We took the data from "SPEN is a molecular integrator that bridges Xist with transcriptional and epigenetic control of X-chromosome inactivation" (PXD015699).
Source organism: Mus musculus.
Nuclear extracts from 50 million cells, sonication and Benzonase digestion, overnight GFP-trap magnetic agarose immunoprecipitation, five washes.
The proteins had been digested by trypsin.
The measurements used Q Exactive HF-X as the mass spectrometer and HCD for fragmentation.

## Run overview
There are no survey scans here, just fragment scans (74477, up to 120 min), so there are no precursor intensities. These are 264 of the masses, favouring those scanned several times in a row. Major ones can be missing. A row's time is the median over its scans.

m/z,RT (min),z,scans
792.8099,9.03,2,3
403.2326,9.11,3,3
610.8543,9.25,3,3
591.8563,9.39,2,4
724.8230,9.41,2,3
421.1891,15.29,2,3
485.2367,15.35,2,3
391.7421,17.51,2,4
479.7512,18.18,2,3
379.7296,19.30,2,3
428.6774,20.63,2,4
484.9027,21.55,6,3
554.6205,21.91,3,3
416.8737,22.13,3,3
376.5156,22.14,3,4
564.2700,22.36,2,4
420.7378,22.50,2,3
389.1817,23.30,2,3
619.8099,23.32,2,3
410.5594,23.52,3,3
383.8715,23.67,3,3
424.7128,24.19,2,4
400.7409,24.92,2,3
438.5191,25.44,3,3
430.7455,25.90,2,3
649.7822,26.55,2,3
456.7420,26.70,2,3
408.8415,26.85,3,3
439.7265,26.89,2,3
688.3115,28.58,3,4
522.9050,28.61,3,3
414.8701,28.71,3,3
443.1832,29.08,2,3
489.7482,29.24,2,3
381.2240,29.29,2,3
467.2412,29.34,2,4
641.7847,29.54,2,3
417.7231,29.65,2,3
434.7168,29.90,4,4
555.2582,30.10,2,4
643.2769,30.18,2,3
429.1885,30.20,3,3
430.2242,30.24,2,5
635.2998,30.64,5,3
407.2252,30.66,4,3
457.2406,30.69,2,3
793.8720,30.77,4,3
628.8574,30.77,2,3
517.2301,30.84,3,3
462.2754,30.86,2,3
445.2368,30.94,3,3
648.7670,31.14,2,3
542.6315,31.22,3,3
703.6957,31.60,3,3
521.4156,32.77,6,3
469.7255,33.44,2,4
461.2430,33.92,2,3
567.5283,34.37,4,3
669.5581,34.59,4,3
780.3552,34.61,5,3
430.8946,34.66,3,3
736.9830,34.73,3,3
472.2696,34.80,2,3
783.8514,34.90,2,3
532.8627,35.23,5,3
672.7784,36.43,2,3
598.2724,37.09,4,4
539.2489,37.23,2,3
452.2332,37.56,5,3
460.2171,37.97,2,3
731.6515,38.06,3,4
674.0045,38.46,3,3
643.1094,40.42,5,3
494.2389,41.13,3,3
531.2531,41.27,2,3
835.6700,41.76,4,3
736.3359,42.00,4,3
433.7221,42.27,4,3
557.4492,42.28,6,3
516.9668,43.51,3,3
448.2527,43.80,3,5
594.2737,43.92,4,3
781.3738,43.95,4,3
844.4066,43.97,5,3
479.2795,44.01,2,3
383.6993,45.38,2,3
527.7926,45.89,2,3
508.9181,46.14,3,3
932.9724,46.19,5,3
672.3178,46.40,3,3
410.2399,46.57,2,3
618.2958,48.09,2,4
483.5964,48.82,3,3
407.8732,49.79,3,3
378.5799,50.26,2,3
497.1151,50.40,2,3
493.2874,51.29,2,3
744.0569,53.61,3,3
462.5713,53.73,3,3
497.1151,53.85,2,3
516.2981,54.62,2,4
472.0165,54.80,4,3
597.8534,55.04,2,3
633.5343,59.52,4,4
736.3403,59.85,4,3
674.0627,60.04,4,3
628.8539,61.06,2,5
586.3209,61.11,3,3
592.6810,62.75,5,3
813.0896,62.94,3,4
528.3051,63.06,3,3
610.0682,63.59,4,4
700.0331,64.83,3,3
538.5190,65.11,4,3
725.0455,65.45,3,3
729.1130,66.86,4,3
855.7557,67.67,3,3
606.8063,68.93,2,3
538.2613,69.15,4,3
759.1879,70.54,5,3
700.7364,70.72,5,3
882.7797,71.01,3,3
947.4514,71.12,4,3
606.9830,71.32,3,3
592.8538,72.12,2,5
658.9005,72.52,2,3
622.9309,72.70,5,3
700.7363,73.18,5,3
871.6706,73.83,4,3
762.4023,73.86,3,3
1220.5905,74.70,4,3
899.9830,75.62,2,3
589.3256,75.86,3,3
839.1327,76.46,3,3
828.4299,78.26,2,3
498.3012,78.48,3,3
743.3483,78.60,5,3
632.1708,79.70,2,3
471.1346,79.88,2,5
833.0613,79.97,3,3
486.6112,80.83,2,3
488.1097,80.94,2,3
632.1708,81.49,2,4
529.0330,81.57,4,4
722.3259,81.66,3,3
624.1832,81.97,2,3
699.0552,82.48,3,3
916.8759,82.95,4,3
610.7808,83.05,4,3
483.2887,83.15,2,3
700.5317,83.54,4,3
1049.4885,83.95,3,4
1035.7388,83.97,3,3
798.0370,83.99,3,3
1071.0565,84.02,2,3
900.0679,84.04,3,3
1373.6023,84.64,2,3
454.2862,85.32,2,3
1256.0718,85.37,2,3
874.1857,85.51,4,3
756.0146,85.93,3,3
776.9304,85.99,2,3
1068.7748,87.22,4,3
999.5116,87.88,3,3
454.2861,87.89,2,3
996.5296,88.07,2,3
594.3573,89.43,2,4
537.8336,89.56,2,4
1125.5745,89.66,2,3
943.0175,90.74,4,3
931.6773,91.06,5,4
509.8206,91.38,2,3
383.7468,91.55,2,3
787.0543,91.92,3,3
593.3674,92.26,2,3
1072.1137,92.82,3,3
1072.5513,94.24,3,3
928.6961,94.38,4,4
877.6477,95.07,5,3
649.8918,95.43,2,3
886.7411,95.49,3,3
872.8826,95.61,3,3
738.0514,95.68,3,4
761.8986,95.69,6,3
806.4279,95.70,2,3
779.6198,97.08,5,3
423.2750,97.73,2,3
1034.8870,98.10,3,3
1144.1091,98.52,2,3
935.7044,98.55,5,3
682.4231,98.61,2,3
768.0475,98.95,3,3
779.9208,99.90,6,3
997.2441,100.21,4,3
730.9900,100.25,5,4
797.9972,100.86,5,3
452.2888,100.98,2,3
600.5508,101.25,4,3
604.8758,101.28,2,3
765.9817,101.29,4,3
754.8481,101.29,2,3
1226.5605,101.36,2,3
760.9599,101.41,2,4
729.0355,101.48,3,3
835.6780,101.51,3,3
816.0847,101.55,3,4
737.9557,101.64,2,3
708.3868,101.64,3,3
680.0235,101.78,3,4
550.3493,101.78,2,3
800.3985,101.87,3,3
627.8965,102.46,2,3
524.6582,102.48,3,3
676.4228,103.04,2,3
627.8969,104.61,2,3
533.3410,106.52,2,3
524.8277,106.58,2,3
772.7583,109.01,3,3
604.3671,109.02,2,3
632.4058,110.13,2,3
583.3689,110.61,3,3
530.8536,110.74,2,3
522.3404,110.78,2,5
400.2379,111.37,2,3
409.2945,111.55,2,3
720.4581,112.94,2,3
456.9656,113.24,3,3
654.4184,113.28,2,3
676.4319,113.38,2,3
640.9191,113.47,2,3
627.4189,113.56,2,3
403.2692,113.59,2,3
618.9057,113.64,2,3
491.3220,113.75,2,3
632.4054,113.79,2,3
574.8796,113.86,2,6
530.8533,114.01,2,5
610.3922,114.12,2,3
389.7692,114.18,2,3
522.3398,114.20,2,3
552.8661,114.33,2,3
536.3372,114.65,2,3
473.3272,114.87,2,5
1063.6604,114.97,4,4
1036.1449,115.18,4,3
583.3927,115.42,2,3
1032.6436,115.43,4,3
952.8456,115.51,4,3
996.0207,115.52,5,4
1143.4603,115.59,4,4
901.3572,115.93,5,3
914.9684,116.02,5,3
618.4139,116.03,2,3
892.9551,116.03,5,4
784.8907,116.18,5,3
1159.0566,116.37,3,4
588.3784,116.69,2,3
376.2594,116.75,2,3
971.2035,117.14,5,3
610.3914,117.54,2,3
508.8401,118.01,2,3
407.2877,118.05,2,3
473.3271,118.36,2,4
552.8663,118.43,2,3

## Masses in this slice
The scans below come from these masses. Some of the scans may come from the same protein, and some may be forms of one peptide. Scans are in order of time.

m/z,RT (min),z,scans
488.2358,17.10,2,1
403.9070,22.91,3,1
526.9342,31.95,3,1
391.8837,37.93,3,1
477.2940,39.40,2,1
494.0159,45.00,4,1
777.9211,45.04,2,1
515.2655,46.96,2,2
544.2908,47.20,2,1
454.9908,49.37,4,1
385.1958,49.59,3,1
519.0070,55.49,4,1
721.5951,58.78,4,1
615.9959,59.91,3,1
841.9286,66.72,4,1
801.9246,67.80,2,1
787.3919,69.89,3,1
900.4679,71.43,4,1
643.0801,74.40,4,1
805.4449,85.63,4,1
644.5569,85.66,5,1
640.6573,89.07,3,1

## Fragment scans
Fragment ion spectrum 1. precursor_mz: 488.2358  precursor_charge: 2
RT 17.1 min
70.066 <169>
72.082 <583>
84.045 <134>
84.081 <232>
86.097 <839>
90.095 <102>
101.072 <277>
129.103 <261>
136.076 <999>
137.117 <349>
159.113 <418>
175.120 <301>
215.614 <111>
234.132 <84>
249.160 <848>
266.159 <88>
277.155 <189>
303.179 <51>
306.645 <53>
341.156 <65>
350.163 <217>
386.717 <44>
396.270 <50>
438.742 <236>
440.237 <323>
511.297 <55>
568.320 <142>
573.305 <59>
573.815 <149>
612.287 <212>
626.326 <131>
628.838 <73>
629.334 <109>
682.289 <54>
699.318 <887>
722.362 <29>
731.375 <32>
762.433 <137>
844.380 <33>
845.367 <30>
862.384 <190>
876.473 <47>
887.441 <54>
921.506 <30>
Best hit: LYSGDHQR
Confidence in the match: confident
Annotation: 136.08: Y immonium, 699.32: y6, 249.16: a2, 86.10: L/I immonium, 440.24: y3, 175.12: y1, 101.07: Q immonium, 350.16: y6²⁺, 612.29: y5, 862.38: y7, 277.16: b2, 84.05: Q-NH3 immonium, 341.16: y6-H2O²⁺, 682.29: y6-NH3, 306.65: y5²⁺, 303.18: y2, 844.38: y7-H2O

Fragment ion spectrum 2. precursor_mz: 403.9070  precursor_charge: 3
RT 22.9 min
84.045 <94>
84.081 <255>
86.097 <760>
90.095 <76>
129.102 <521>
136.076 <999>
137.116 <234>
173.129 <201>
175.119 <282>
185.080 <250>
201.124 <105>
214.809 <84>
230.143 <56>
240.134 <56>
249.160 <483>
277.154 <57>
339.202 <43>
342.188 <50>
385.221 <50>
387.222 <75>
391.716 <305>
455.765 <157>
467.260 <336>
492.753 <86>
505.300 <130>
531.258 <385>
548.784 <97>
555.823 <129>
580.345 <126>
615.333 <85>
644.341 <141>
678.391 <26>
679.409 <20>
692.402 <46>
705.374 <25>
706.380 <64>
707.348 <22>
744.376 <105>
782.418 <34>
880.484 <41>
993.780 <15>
Best hit: VTVKPPEQRR
Confidence in the match: confident
Annotation: 391.72: y6²⁺, 175.12: y1, 84.08: K-NH3 immonium, 173.13: a2, 455.77: y7²⁺, 505.30: y8²⁺, 555.82: y9²⁺, 201.12: b2, 84.05: E-H2O immonium, 230.14: y3²⁺

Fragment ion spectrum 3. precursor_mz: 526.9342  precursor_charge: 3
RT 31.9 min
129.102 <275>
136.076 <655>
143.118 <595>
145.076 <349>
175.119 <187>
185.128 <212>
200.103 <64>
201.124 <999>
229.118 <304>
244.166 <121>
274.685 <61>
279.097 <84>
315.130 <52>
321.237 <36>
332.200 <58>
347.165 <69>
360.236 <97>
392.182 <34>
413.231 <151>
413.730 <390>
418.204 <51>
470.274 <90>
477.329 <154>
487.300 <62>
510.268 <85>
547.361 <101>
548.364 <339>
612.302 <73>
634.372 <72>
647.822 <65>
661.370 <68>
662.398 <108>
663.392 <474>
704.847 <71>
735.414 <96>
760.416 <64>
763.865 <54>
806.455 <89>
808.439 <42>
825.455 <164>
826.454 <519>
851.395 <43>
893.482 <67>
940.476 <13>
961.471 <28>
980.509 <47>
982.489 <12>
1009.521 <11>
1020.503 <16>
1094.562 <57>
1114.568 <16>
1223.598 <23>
Best hit: GLNAENSSATFSRPK
Confidence in the match: confident
Annotation: 143.12: a2, 129.10: y1-H2O, 244.17: y2, 735.41: y6, 470.27: y4-NH3, 806.46: y7, 612.30: y11²⁺, 634.37: y5, 704.85: y13²⁺, 893.48: y8, 647.82: y12²⁺, 487.30: y4, 1094.56: y10, 980.51: y9, 1223.60: y11

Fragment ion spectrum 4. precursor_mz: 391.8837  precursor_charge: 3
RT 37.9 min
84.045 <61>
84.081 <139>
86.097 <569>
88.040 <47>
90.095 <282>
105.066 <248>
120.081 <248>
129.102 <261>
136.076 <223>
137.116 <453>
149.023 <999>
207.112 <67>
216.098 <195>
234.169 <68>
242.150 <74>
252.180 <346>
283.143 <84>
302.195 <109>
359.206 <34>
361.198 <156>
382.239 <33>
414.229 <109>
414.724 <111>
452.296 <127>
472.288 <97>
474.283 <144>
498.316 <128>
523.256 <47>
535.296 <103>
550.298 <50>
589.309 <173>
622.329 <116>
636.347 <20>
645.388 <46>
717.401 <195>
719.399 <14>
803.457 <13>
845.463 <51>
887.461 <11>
Best hit: SQIQKDLWR
Confidence in the match: confident
Annotation: 86.10: L/I immonium, 717.40: y5, 216.10: b2, 589.31: y4, 361.20: y2, 474.28: y3, 84.08: K-NH3 immonium, 414.72: y6-NH3²⁺, 414.23: y6-H2O²⁺, 535.30: y8-NH3²⁺, 84.05: Q-NH3 immonium, 845.46: y6, 88.04: D immonium, 359.21: y5²⁺

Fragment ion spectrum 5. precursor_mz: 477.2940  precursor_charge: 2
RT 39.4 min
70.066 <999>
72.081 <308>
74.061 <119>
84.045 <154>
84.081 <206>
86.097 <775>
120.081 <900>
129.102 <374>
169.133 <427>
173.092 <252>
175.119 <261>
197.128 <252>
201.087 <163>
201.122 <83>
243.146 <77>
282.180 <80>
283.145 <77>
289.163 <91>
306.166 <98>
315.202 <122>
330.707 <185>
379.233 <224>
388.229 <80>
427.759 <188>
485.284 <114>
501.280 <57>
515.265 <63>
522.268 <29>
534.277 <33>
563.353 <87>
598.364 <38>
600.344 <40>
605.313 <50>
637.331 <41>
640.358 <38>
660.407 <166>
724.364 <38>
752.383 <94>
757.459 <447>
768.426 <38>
Best hit: VPPPPLAPR[Label:13C(6)15N(4)]
Confidence in the match: confident
Annotation: 70.07: P immonium, 86.10: L/I immonium, 757.46: y7, 169.13: a2, 72.08: V immonium, 197.13: b2, 379.23: y7²⁺, 427.76: y8²⁺, 330.71: y6²⁺, 660.41: y6, 563.35: y5, 282.18: y2

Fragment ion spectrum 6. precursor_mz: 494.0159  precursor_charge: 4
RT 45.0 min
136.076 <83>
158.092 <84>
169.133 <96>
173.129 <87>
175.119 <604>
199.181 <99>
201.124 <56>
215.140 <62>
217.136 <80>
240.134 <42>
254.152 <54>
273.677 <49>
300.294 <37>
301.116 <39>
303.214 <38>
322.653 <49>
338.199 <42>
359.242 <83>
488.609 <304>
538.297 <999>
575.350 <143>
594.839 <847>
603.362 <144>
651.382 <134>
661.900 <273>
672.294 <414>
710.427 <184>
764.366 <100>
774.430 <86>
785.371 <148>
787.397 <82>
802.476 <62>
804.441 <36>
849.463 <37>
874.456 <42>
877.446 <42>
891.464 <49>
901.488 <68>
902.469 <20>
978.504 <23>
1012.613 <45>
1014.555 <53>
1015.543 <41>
Best hit: NEKDNALLSAIEESRKR
Confidence in the match: confident
Annotation: 538.30: y9²⁺, 594.84: y10²⁺, 175.12: y1, 672.29: b6, 651.38: y11²⁺, 173.13: internal LS-CO, 158.09: y1-NH3, 201.12: internal LS, 273.68: y4²⁺, 891.46: b16-NH3²⁺, 338.20: y5²⁺, 301.12: internal DNA, 303.21: y2

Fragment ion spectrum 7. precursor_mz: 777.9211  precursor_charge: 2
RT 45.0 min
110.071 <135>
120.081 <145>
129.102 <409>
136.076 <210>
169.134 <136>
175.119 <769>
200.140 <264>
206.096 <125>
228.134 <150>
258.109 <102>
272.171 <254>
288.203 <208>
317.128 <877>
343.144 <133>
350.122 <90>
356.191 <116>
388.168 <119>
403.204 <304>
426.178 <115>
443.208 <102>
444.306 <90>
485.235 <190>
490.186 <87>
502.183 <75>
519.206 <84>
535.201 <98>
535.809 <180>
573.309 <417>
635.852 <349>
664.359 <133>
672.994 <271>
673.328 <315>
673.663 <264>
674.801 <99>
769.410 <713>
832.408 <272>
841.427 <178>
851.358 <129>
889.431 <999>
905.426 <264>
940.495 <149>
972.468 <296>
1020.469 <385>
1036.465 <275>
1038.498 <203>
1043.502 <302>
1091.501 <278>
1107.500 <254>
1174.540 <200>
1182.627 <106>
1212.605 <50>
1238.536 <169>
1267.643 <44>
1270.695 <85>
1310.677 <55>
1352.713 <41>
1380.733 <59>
Best hit: NLQEIQQAGERLR
Confidence in the match: confident
Annotation: 175.12: y1, 769.41: precursor-NH3²⁺, 200.14: a2, 288.20: y2, 485.24: b4, 535.81: y9²⁺, 228.13: b2, 940.50: y8-NH3, 664.36: y11²⁺, 356.19: b3, 1182.63: y10-NH3, 258.11: internal AGE, 444.31: y3, 1380.73: b12, 1310.68: y11-NH3, 1267.64: b11
Probably co-isolated: MGQM[Oxidation]AMGGAMGINNR, charge 2, m/z 777.84; its peaks: 317.13: b3, 403.20: y3, 535.20: b5, 573.31: y5, 832.41: y8, 889.43: y9, 1020.47: y10

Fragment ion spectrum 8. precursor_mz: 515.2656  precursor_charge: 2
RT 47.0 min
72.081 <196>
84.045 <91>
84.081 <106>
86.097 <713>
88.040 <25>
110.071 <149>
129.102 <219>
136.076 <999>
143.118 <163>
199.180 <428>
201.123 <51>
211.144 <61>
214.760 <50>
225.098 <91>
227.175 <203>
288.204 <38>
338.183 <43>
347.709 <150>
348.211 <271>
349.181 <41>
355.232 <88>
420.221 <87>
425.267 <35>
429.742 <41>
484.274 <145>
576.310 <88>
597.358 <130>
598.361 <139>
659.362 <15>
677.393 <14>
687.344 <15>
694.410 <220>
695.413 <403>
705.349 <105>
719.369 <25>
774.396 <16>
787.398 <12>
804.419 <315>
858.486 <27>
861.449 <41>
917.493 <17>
Best hit: unassigned

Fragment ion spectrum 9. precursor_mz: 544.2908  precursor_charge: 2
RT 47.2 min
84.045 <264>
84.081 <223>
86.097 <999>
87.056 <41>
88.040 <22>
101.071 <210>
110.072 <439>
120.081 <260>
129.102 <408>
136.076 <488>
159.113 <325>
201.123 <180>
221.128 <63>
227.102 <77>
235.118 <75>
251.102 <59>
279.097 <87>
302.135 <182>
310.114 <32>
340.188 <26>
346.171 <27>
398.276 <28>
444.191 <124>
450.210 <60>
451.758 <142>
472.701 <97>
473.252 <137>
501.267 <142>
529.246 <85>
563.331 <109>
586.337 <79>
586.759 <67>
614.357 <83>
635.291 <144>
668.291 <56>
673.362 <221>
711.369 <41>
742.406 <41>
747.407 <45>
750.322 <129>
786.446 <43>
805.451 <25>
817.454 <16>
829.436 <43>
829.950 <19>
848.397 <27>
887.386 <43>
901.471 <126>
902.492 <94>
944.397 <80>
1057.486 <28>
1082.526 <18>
Best hit: SVDISLGGSPR
Confidence in the match: confident
Annotation: 86.10: L/I immonium, 159.11: a2, 673.36: y7, 302.14: b3, 473.25: y5, 901.47: y9, 586.34: y6, 786.45: y8, 711.37: b8-H2O, 88.04: D immonium

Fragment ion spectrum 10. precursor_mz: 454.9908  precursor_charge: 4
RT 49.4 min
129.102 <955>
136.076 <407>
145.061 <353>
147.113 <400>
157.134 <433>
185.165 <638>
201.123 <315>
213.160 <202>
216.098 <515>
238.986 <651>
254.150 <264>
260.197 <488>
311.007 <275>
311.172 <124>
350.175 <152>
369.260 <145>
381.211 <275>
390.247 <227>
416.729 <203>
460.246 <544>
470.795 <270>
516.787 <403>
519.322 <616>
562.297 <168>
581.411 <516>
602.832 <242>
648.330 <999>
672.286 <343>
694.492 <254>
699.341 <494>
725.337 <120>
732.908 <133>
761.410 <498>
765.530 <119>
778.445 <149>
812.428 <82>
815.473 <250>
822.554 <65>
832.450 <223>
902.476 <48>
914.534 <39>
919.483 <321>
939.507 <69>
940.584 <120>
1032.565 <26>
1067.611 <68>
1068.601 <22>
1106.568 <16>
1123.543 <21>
Relative to scan 6, this peptide measures about 156.10 Da lighter. Shifted by that mass, divided by the ion's charge: that scan's y2 to 147.11 (y1 here), y9²⁺ to 460.25 (y8²⁺ here), y10²⁺ to 516.79 (y9²⁺ here).
Best hit: NEKDNALLSAIEESRK
Confidence in the match: confident
Annotation: 648.33: y5, 129.10: y1-H2O, 460.25: y8²⁺, 216.10: a2, 761.41: y6, 516.79: y9²⁺, 147.11: y1, 919.48: y8, 381.21: y6²⁺, 390.25: y3, 832.45: y7, 416.73: y7²⁺, 1032.57: y9

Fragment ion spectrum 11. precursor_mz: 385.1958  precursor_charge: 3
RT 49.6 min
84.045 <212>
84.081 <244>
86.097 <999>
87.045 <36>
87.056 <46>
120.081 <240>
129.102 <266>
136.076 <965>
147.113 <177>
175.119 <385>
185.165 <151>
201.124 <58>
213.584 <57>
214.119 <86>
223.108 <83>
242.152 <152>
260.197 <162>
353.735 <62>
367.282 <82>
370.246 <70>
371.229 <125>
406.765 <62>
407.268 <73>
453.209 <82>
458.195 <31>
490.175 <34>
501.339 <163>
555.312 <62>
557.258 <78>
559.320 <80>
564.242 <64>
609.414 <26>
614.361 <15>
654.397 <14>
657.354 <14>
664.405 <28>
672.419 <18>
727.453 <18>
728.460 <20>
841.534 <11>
Best hit: SADDTYLQLK
Confidence in the match: probable
Annotation: 86.10: L/I immonium, 136.08: Y immonium, 129.10: y1-H2O, 84.08: K-NH3 immonium, 84.05: Q-NH3 immonium, 147.11: y1, 501.34: y4, 260.20: y2, 242.15: internal LQ, 371.23: y3-NH3, 370.25: y3-H2O, 490.18: b5, 664.41: y5

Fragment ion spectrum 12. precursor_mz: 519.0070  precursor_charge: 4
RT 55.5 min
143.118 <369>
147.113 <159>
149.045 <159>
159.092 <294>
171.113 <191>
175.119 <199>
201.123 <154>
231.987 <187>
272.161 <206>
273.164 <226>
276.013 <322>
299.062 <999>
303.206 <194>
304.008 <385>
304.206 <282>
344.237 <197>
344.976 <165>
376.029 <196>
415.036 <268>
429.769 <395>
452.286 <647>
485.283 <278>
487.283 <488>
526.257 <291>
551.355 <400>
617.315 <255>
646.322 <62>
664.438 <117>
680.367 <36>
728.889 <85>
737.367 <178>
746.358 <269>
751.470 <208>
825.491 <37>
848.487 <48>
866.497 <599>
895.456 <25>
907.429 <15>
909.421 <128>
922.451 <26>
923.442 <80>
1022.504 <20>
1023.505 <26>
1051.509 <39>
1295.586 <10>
Best hit: AHRDGTVWQLYEWQQR
Confidence in the match: probable
Annotation: 159.09: W immonium, 526.26: b9²⁺, 746.36: y5, 617.32: y4, 175.12: y1, 737.37: b7, 909.42: y6, 923.44: b8, 1051.51: b9, 1023.51: a9, 895.46: a8, 1022.50: y7

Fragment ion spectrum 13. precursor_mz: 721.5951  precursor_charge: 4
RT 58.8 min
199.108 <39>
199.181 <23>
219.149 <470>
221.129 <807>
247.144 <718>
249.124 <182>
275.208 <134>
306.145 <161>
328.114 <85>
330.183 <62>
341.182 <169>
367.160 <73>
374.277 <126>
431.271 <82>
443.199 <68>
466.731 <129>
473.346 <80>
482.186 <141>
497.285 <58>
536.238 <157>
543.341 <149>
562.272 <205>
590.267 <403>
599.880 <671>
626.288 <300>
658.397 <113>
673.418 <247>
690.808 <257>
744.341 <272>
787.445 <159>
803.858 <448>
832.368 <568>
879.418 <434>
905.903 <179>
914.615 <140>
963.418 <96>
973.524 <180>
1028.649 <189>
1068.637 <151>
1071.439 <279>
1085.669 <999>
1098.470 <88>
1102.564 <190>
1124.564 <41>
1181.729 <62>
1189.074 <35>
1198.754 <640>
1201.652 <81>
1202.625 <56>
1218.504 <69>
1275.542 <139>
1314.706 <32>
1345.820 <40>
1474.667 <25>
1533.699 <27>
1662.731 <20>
Best hit: TFGMAEEYHRESMLVEWEQVKQR
Confidence in the match: probable
Annotation: 221.13: a2, 1102.56: y8, 249.12: b2, 973.52: y7, 306.15: b3, 787.45: y6, 658.40: y5, 431.27: y3, 1314.71: y10
Probably co-isolated: GRDNFPGPDDFGPEEGFDASDEAARGR, charge 4, m/z 721.07; its peaks: 443.20: b4, 590.27: b5, 744.34: b7, 1275.54: b12

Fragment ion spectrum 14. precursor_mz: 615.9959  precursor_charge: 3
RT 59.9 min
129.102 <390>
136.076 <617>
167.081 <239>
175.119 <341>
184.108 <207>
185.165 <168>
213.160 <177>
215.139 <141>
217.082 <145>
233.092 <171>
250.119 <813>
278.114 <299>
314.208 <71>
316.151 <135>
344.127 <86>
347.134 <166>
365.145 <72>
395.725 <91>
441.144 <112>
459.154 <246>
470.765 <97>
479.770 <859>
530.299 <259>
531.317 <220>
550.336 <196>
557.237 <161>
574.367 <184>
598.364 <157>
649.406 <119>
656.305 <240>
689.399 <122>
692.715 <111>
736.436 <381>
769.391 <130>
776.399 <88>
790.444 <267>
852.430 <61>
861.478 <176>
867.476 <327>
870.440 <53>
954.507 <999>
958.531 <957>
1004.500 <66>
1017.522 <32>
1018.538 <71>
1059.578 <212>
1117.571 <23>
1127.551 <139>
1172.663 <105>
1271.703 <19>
Best hit: QMTDVVLTPATDALKSR
Confidence in the match: confident
Annotation: 958.53: y9, 479.77: y9²⁺, 175.12: y1, 790.44: y7, 530.30: y10²⁺, 459.15: b4-NH3, 656.31: b6-H2O, 1059.58: y10, 574.37: y5, 861.48: y8, 557.24: b5-H2O, 316.15: internal TDV, 769.39: b7-H2O, 689.40: y6, 1172.66: y11, 470.77: y9-H2O²⁺, 395.73: y7²⁺, 344.13: b3-NH3, 314.21: internal VLT, 870.44: b8-H2O
Probably co-isolated: NYSMSVYLVR, charge 2, m/z 616.31; its peaks: 278.11: b2, 365.15: b3, 550.34: y4, 649.41: y5, 736.44: y6, 867.48: y7, 954.51: y8, 1117.57: y9

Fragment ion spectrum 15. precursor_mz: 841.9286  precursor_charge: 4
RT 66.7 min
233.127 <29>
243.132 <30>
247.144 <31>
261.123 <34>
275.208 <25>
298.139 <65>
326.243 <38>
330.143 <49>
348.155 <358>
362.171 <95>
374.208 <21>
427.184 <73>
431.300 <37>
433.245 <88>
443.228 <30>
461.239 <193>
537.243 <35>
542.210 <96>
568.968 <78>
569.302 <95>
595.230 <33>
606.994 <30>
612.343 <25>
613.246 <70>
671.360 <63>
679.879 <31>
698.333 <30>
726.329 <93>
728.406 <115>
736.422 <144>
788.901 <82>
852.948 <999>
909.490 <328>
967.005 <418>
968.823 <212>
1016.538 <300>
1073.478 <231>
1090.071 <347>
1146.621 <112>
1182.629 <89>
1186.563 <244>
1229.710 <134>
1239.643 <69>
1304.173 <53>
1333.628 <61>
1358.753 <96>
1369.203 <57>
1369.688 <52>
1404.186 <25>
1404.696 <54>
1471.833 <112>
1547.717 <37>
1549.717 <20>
Best hit: SPYLPAEEDALFVDLPGGPRGQQAQPQRAEK
Confidence in the match: probable
Annotation: 852.95: y16²⁺, 967.01: y18²⁺, 348.16: b3, 1090.07: y20²⁺, 909.49: y17²⁺, 1016.54: y19²⁺, 1186.56: b11, 1073.48: b10, 968.82: y27³⁺, 461.24: b4, 728.41: y6, 1146.62: y21²⁺, 542.21: internal PAEED, 362.17: internal FVD, 569.30: y16³⁺ isotope, 433.25: a4, 568.97: y16³⁺, 427.18: internal PAEE, 613.25: internal PAEEDA, 1239.64: y23²⁺, 298.14: internal PAE, 1333.63: b12, 1304.17: y24²⁺, 330.14: b3-H2O, 1547.72: b14, 261.12: internal PY, 247.14: internal FV, 443.23: b4-H2O, 233.13: internal PY-CO, 374.21: internal PYL
Probably co-isolated: VILESEVIAEAVGVKK, charge 2, m/z 842.50; its peaks: 275.21: y2, 326.24: b3, 431.30: y4, 671.36: b6, 1229.71: y12, 1358.75: y13, 1471.83: y14

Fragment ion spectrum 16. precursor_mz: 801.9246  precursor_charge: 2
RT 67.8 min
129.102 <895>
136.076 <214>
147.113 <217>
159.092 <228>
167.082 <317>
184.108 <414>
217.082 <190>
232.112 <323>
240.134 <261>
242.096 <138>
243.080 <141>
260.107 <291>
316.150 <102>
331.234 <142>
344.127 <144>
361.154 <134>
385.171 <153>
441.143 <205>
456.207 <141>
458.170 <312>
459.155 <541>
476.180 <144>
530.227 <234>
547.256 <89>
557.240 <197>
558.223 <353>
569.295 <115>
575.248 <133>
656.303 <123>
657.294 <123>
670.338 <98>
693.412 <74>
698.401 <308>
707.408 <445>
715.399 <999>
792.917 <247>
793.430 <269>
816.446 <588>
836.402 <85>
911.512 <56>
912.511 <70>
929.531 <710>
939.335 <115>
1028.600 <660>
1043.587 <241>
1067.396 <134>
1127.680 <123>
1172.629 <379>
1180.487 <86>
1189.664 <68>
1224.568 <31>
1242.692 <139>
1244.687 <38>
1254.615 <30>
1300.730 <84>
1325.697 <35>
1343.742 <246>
Relative to scan 14, this peptide measures about 243.13 Da lighter. Shifted by that mass: scan 14's y5 to 331.23 (y3 here), y9 to 715.40 (y7 here), y10 to 816.45 (y8 here), y11 to 929.53 (y9 here).
Best hit: QMTDVVLTPATDALK
Confidence in the match: confident
Annotation: 715.40: y7, 129.10: y1-H2O, 929.53: y9, 1028.60: y10, 816.45: y8, 459.16: b4-NH3, 558.22: b5-NH3, 232.11: a2, 458.17: b4-H2O, 260.11: b2, 792.92: precursor-H2O²⁺, 1343.74: y13, 147.11: y1, 557.24: b5-H2O, 217.08: internal TD, 385.17: internal PATD, 344.13: b3-NH3, 476.18: b4, 331.23: y3, 243.08: b2-NH3, 456.21: internal PATDA, 1242.69: y12, 242.10: b2-H2O, 361.15: b3, 575.25: b5, 657.29: b6-NH3, 656.30: b6-H2O, 569.30: internal PATDAL, 316.15: internal TDV, 547.26: a5, 912.51: y9-NH3, 911.51: y9-H2O, 1254.62: b12-H2O

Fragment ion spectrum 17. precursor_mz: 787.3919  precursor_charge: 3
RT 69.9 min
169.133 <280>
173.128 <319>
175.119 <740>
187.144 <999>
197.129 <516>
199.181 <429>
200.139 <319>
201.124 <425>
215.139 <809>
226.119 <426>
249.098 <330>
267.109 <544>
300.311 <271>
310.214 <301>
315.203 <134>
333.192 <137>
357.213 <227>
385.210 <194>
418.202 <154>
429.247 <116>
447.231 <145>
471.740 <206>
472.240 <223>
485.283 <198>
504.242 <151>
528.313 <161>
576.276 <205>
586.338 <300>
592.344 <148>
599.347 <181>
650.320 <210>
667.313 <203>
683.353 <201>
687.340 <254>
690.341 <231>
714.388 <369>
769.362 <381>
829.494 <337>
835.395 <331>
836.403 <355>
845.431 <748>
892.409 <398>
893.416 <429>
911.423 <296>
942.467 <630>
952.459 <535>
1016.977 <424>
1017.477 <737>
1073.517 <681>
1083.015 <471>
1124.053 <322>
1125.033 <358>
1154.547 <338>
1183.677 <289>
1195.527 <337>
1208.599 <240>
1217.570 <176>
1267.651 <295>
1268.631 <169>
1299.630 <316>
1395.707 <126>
Best hit: ITLESEYEKIKDSTFENWK
Confidence in the match: confident
Annotation: 187.14: a2, 215.14: b2, 1017.48: y16²⁺ isotope, 1073.52: y17²⁺, 952.46: y15²⁺, 197.13: b2-H2O, 893.42: y7-H2O, 1016.98: y16²⁺, 836.40: b7, 1154.55: y9, 1124.05: y18²⁺, 310.21: b3-H2O, 911.42: y7, 1267.65: y10, 357.21: internal IKD, 576.28: y4, 447.23: y3, 333.19: y2, 1395.71: y11

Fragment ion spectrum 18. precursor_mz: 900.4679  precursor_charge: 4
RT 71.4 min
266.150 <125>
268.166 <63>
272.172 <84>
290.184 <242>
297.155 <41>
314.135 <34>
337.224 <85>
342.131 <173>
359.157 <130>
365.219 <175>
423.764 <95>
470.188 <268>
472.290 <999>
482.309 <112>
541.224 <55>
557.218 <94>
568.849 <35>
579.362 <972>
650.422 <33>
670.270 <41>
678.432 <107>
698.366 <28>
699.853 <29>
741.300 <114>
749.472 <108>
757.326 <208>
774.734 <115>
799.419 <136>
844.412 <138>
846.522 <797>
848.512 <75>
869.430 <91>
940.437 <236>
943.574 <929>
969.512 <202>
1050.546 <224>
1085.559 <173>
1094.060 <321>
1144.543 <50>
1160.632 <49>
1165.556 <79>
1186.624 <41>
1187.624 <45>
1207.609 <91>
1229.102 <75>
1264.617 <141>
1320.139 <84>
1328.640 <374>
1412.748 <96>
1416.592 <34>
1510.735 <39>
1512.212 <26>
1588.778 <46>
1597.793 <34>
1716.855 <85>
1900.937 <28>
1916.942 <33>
Best hit: AKPQAEDEAPPRPPLPELYSPEDQPPAVPPLPR
Confidence in the match: probable
Annotation: 472.29: y9²⁺, 579.36: y5, 943.57: y9, 846.52: y8, 1328.64: b24²⁺, 1094.06: b20²⁺, 470.19: internal PEDQ, 290.18: y5²⁺, 940.44: b9, 1050.55: b19²⁺, 365.22: internal PPAV, 342.13: internal PED, 1264.62: b23²⁺, 799.42: b15²⁺, 266.15: internal APP, 482.31: y4, 749.47: y7, 678.43: y6, 1412.75: y13, 423.76: y8²⁺, 272.17: y2, 1320.14: b24-NH3²⁺, 268.17: internal PAV, 541.22: internal PQAED, 297.16: internal PQA, 670.27: internal PQAEDE, 314.14: internal SPE, 698.37: y13-NH3²⁺

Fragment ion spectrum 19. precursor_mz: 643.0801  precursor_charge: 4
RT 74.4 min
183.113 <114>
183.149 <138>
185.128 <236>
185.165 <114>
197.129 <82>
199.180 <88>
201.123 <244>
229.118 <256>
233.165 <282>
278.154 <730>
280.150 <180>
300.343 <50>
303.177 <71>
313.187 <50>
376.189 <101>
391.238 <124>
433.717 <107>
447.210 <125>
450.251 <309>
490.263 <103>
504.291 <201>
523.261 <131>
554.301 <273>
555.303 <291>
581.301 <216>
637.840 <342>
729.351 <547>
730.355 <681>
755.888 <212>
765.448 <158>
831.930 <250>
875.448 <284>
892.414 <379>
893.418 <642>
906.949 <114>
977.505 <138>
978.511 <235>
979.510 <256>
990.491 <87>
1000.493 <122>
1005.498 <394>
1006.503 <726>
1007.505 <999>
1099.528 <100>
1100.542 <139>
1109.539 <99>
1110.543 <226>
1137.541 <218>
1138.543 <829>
Best hit: IAAGLGSSYSGSMLLFDGLGGHFRR
Confidence in the match: probable
Annotation: 637.84: y11²⁺, 450.25: y8²⁺, 875.45: y16²⁺, 831.93: y15²⁺, 185.13: b2, 581.30: y10²⁺, 1000.49: y18²⁺, 313.19: b4

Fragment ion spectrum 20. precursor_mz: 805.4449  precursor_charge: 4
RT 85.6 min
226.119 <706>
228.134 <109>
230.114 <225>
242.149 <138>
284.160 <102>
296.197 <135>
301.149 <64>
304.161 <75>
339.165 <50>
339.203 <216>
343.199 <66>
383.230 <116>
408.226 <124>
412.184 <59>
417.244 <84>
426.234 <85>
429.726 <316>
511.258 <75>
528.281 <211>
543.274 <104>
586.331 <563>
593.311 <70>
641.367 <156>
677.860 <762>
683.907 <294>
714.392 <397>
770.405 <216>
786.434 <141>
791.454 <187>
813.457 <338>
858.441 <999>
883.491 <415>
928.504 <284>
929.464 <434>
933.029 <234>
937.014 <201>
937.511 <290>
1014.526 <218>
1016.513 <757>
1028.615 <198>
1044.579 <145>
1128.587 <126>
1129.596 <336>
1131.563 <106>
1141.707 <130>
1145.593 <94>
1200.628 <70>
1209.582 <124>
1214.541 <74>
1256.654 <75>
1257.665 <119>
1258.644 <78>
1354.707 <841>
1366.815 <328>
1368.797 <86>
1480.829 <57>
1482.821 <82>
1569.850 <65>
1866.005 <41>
Best hit: NADKVLELMNKLLSPVVPQISAPQSNKER
Confidence in the match: confident
Annotation: 858.44: y7, 1354.71: y12, 677.86: y12²⁺, 1016.51: y9, 226.12: internal PQ, 929.46: y8, 883.49: b8, 1129.60: y10, 429.73: y7²⁺, 933.03: b17²⁺, 1014.53: b9, 770.41: b7, 339.20: internal PQI, 528.28: b5, 641.37: b6, 242.15: internal QI, 296.20: internal PVV, 1128.59: b10, 1257.67: y11, 383.23: internal SPVV, 284.16: internal SPV, 426.23: internal PQIS, 1482.82: b13, 511.26: b5-NH3, 1256.65: b11, 304.16: y2, 343.20: internal DKV, 1569.85: b14, 412.18: b4-NH3
Probably co-isolated: TQAEIEQEMATLQYTNPQLLEQLKIER, charge 4, m/z 805.17; its peaks: 230.11: b2, 301.15: b3, 417.24: y3, 543.27: b5, 1028.62: y8, 1366.82: y11

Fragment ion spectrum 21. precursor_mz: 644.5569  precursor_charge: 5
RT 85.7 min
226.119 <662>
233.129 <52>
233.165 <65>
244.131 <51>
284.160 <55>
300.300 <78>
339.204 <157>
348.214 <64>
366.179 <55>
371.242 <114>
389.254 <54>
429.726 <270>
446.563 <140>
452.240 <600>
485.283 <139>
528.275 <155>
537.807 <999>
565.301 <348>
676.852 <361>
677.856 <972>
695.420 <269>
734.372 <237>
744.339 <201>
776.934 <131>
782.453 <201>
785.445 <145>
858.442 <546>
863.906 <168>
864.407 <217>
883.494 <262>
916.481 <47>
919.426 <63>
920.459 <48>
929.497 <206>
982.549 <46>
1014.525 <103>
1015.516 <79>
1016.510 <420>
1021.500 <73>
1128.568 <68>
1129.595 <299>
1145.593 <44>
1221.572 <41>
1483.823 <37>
Same neutral mass as scan 20, at another charge and at about the same time. Recurring here: that scan's b8, b9, b10, y7, y7²⁺, y9, y10 and y12²⁺.
Best hit: NADKVLELMNKLLSPVVPQISAPQSNKER
Confidence in the match: probable
Annotation: 677.86: y12²⁺, 226.12: internal PQ, 452.24: y12³⁺, 858.44: y7, 1016.51: y9, 565.30: y10²⁺, 1129.60: y10, 429.73: y7²⁺, 883.49: b8, 339.20: internal PQI, 528.28: b5, 785.45: b14²⁺, 776.93: y14²⁺, 1014.53: b9, 1128.57: b10, 284.16: internal SPV, 244.13: internal DK

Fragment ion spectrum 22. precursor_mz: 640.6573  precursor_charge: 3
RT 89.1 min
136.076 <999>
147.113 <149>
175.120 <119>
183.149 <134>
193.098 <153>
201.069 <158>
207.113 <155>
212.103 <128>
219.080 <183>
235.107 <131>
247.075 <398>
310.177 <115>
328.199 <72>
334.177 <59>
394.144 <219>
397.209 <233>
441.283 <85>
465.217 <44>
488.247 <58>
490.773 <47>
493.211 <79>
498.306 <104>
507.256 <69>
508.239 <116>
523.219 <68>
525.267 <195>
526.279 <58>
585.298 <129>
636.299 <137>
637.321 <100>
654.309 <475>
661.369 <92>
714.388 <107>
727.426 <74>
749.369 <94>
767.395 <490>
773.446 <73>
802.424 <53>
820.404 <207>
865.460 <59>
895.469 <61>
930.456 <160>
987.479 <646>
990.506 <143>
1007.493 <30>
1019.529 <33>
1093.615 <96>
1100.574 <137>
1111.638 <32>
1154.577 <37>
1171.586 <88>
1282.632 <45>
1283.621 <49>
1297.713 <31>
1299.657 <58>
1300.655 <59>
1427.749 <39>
Best hit: MDFVKQALGYLEQSYK
Confidence in the match: confident
Annotation: 136.08: Y immonium, 987.48: y8, 767.40: y6, 654.31: y5, 247.08: b2, 397.21: y3, 394.14: b3, 820.40: b7, 525.27: y4, 219.08: a2, 930.46: y7, 147.11: y1, 990.51: b9, 1100.57: y9, 636.30: y5-H2O, 508.24: y4-NH3, 310.18: y2, 714.39: y12²⁺, 749.37: b6, 1171.59: y10, 441.28: internal KQAL, 493.21: b4, 328.20: internal KQA, 507.26: y4-H2O, 334.18: internal LGY, 1300.66: y11 isotope, 1299.66: y11, 1282.63: y11-NH3, 465.22: a4, 1427.75: y12, 1154.58: y10-NH3

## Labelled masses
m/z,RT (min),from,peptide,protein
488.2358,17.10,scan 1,LYSGDHQR,Plekha7
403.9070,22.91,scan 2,VTVKPPEQRR,Plekha7
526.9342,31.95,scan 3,GLNAENSSATFSRPK,Plekha7
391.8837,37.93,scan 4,SQIQKDLWR,Plekha7
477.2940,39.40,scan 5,VPPPPLAPR[Label:13C(6)15N(4)],Mocs3
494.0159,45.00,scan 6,NEKDNALLSAIEESRKR,Nup93
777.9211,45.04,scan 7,NLQEIQQAGERLR,Nup93
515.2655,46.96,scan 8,unknown,-
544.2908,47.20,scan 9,SVDISLGGSPR,Plekha7
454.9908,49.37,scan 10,NEKDNALLSAIEESRK,Nup93
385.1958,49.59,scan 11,SADDTYLQLK,Plekha7
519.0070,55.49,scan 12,AHRDGTVWQLYEWQQR,Plekha7
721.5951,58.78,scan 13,TFGMAEEYHRESMLVEWEQVKQR,Nup93
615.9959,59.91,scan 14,QMTDVVLTPATDALKSR,Nup93
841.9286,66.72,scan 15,SPYLPAEEDALFVDLPGGPRGQQAQPQRAEK,Plekha7
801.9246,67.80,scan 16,QMTDVVLTPATDALK,Nup93
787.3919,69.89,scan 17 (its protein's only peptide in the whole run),ITLESEYEKIKDSTFENWK,S2bpcox16 (rests on one peptide)
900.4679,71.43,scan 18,AKPQAEDEAPPRPPLPELYSPEDQPPAVPPLPR,Plekha7
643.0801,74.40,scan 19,IAAGLGSSYSGSMLLFDGLGGHFRR,Mocs3
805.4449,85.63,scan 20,NADKVLELMNKLLSPVVPQISAPQSNKER,Nup93
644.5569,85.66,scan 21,NADKVLELMNKLLSPVVPQISAPQSNKER,Nup93
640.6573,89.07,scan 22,MDFVKQALGYLEQSYK,Nup93

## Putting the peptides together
- Scans 1, 2, 3, 4, 9, 11, 12, 15 and 18: 9 peptides of Pleckstrin homology domain-containing family A member 7 (Plekha7, Q3UIL6). These scans cover residues 362-392, 511-526, 591-611, 648-657, 803-811, 908-940, 1038-1052 and 1058-1065 of its 1118 residues.
- Scans 5 and 19: 2 peptides of Adenylyltransferase and sulfurtransferase MOCS3 (Mocs3, A2BDX3). These scans cover residues 44-52 and 263-287 of its 460 residues.
- Scans 6, 7, 10, 13, 14, 16, 20, 21 and 22: 8 peptides of Nuclear pore complex protein Nup93 (Nup93, Q8BJ71). These scans cover residues 32-44, 104-143, 229-245, 252-267 and 634-662 of its 819 residues.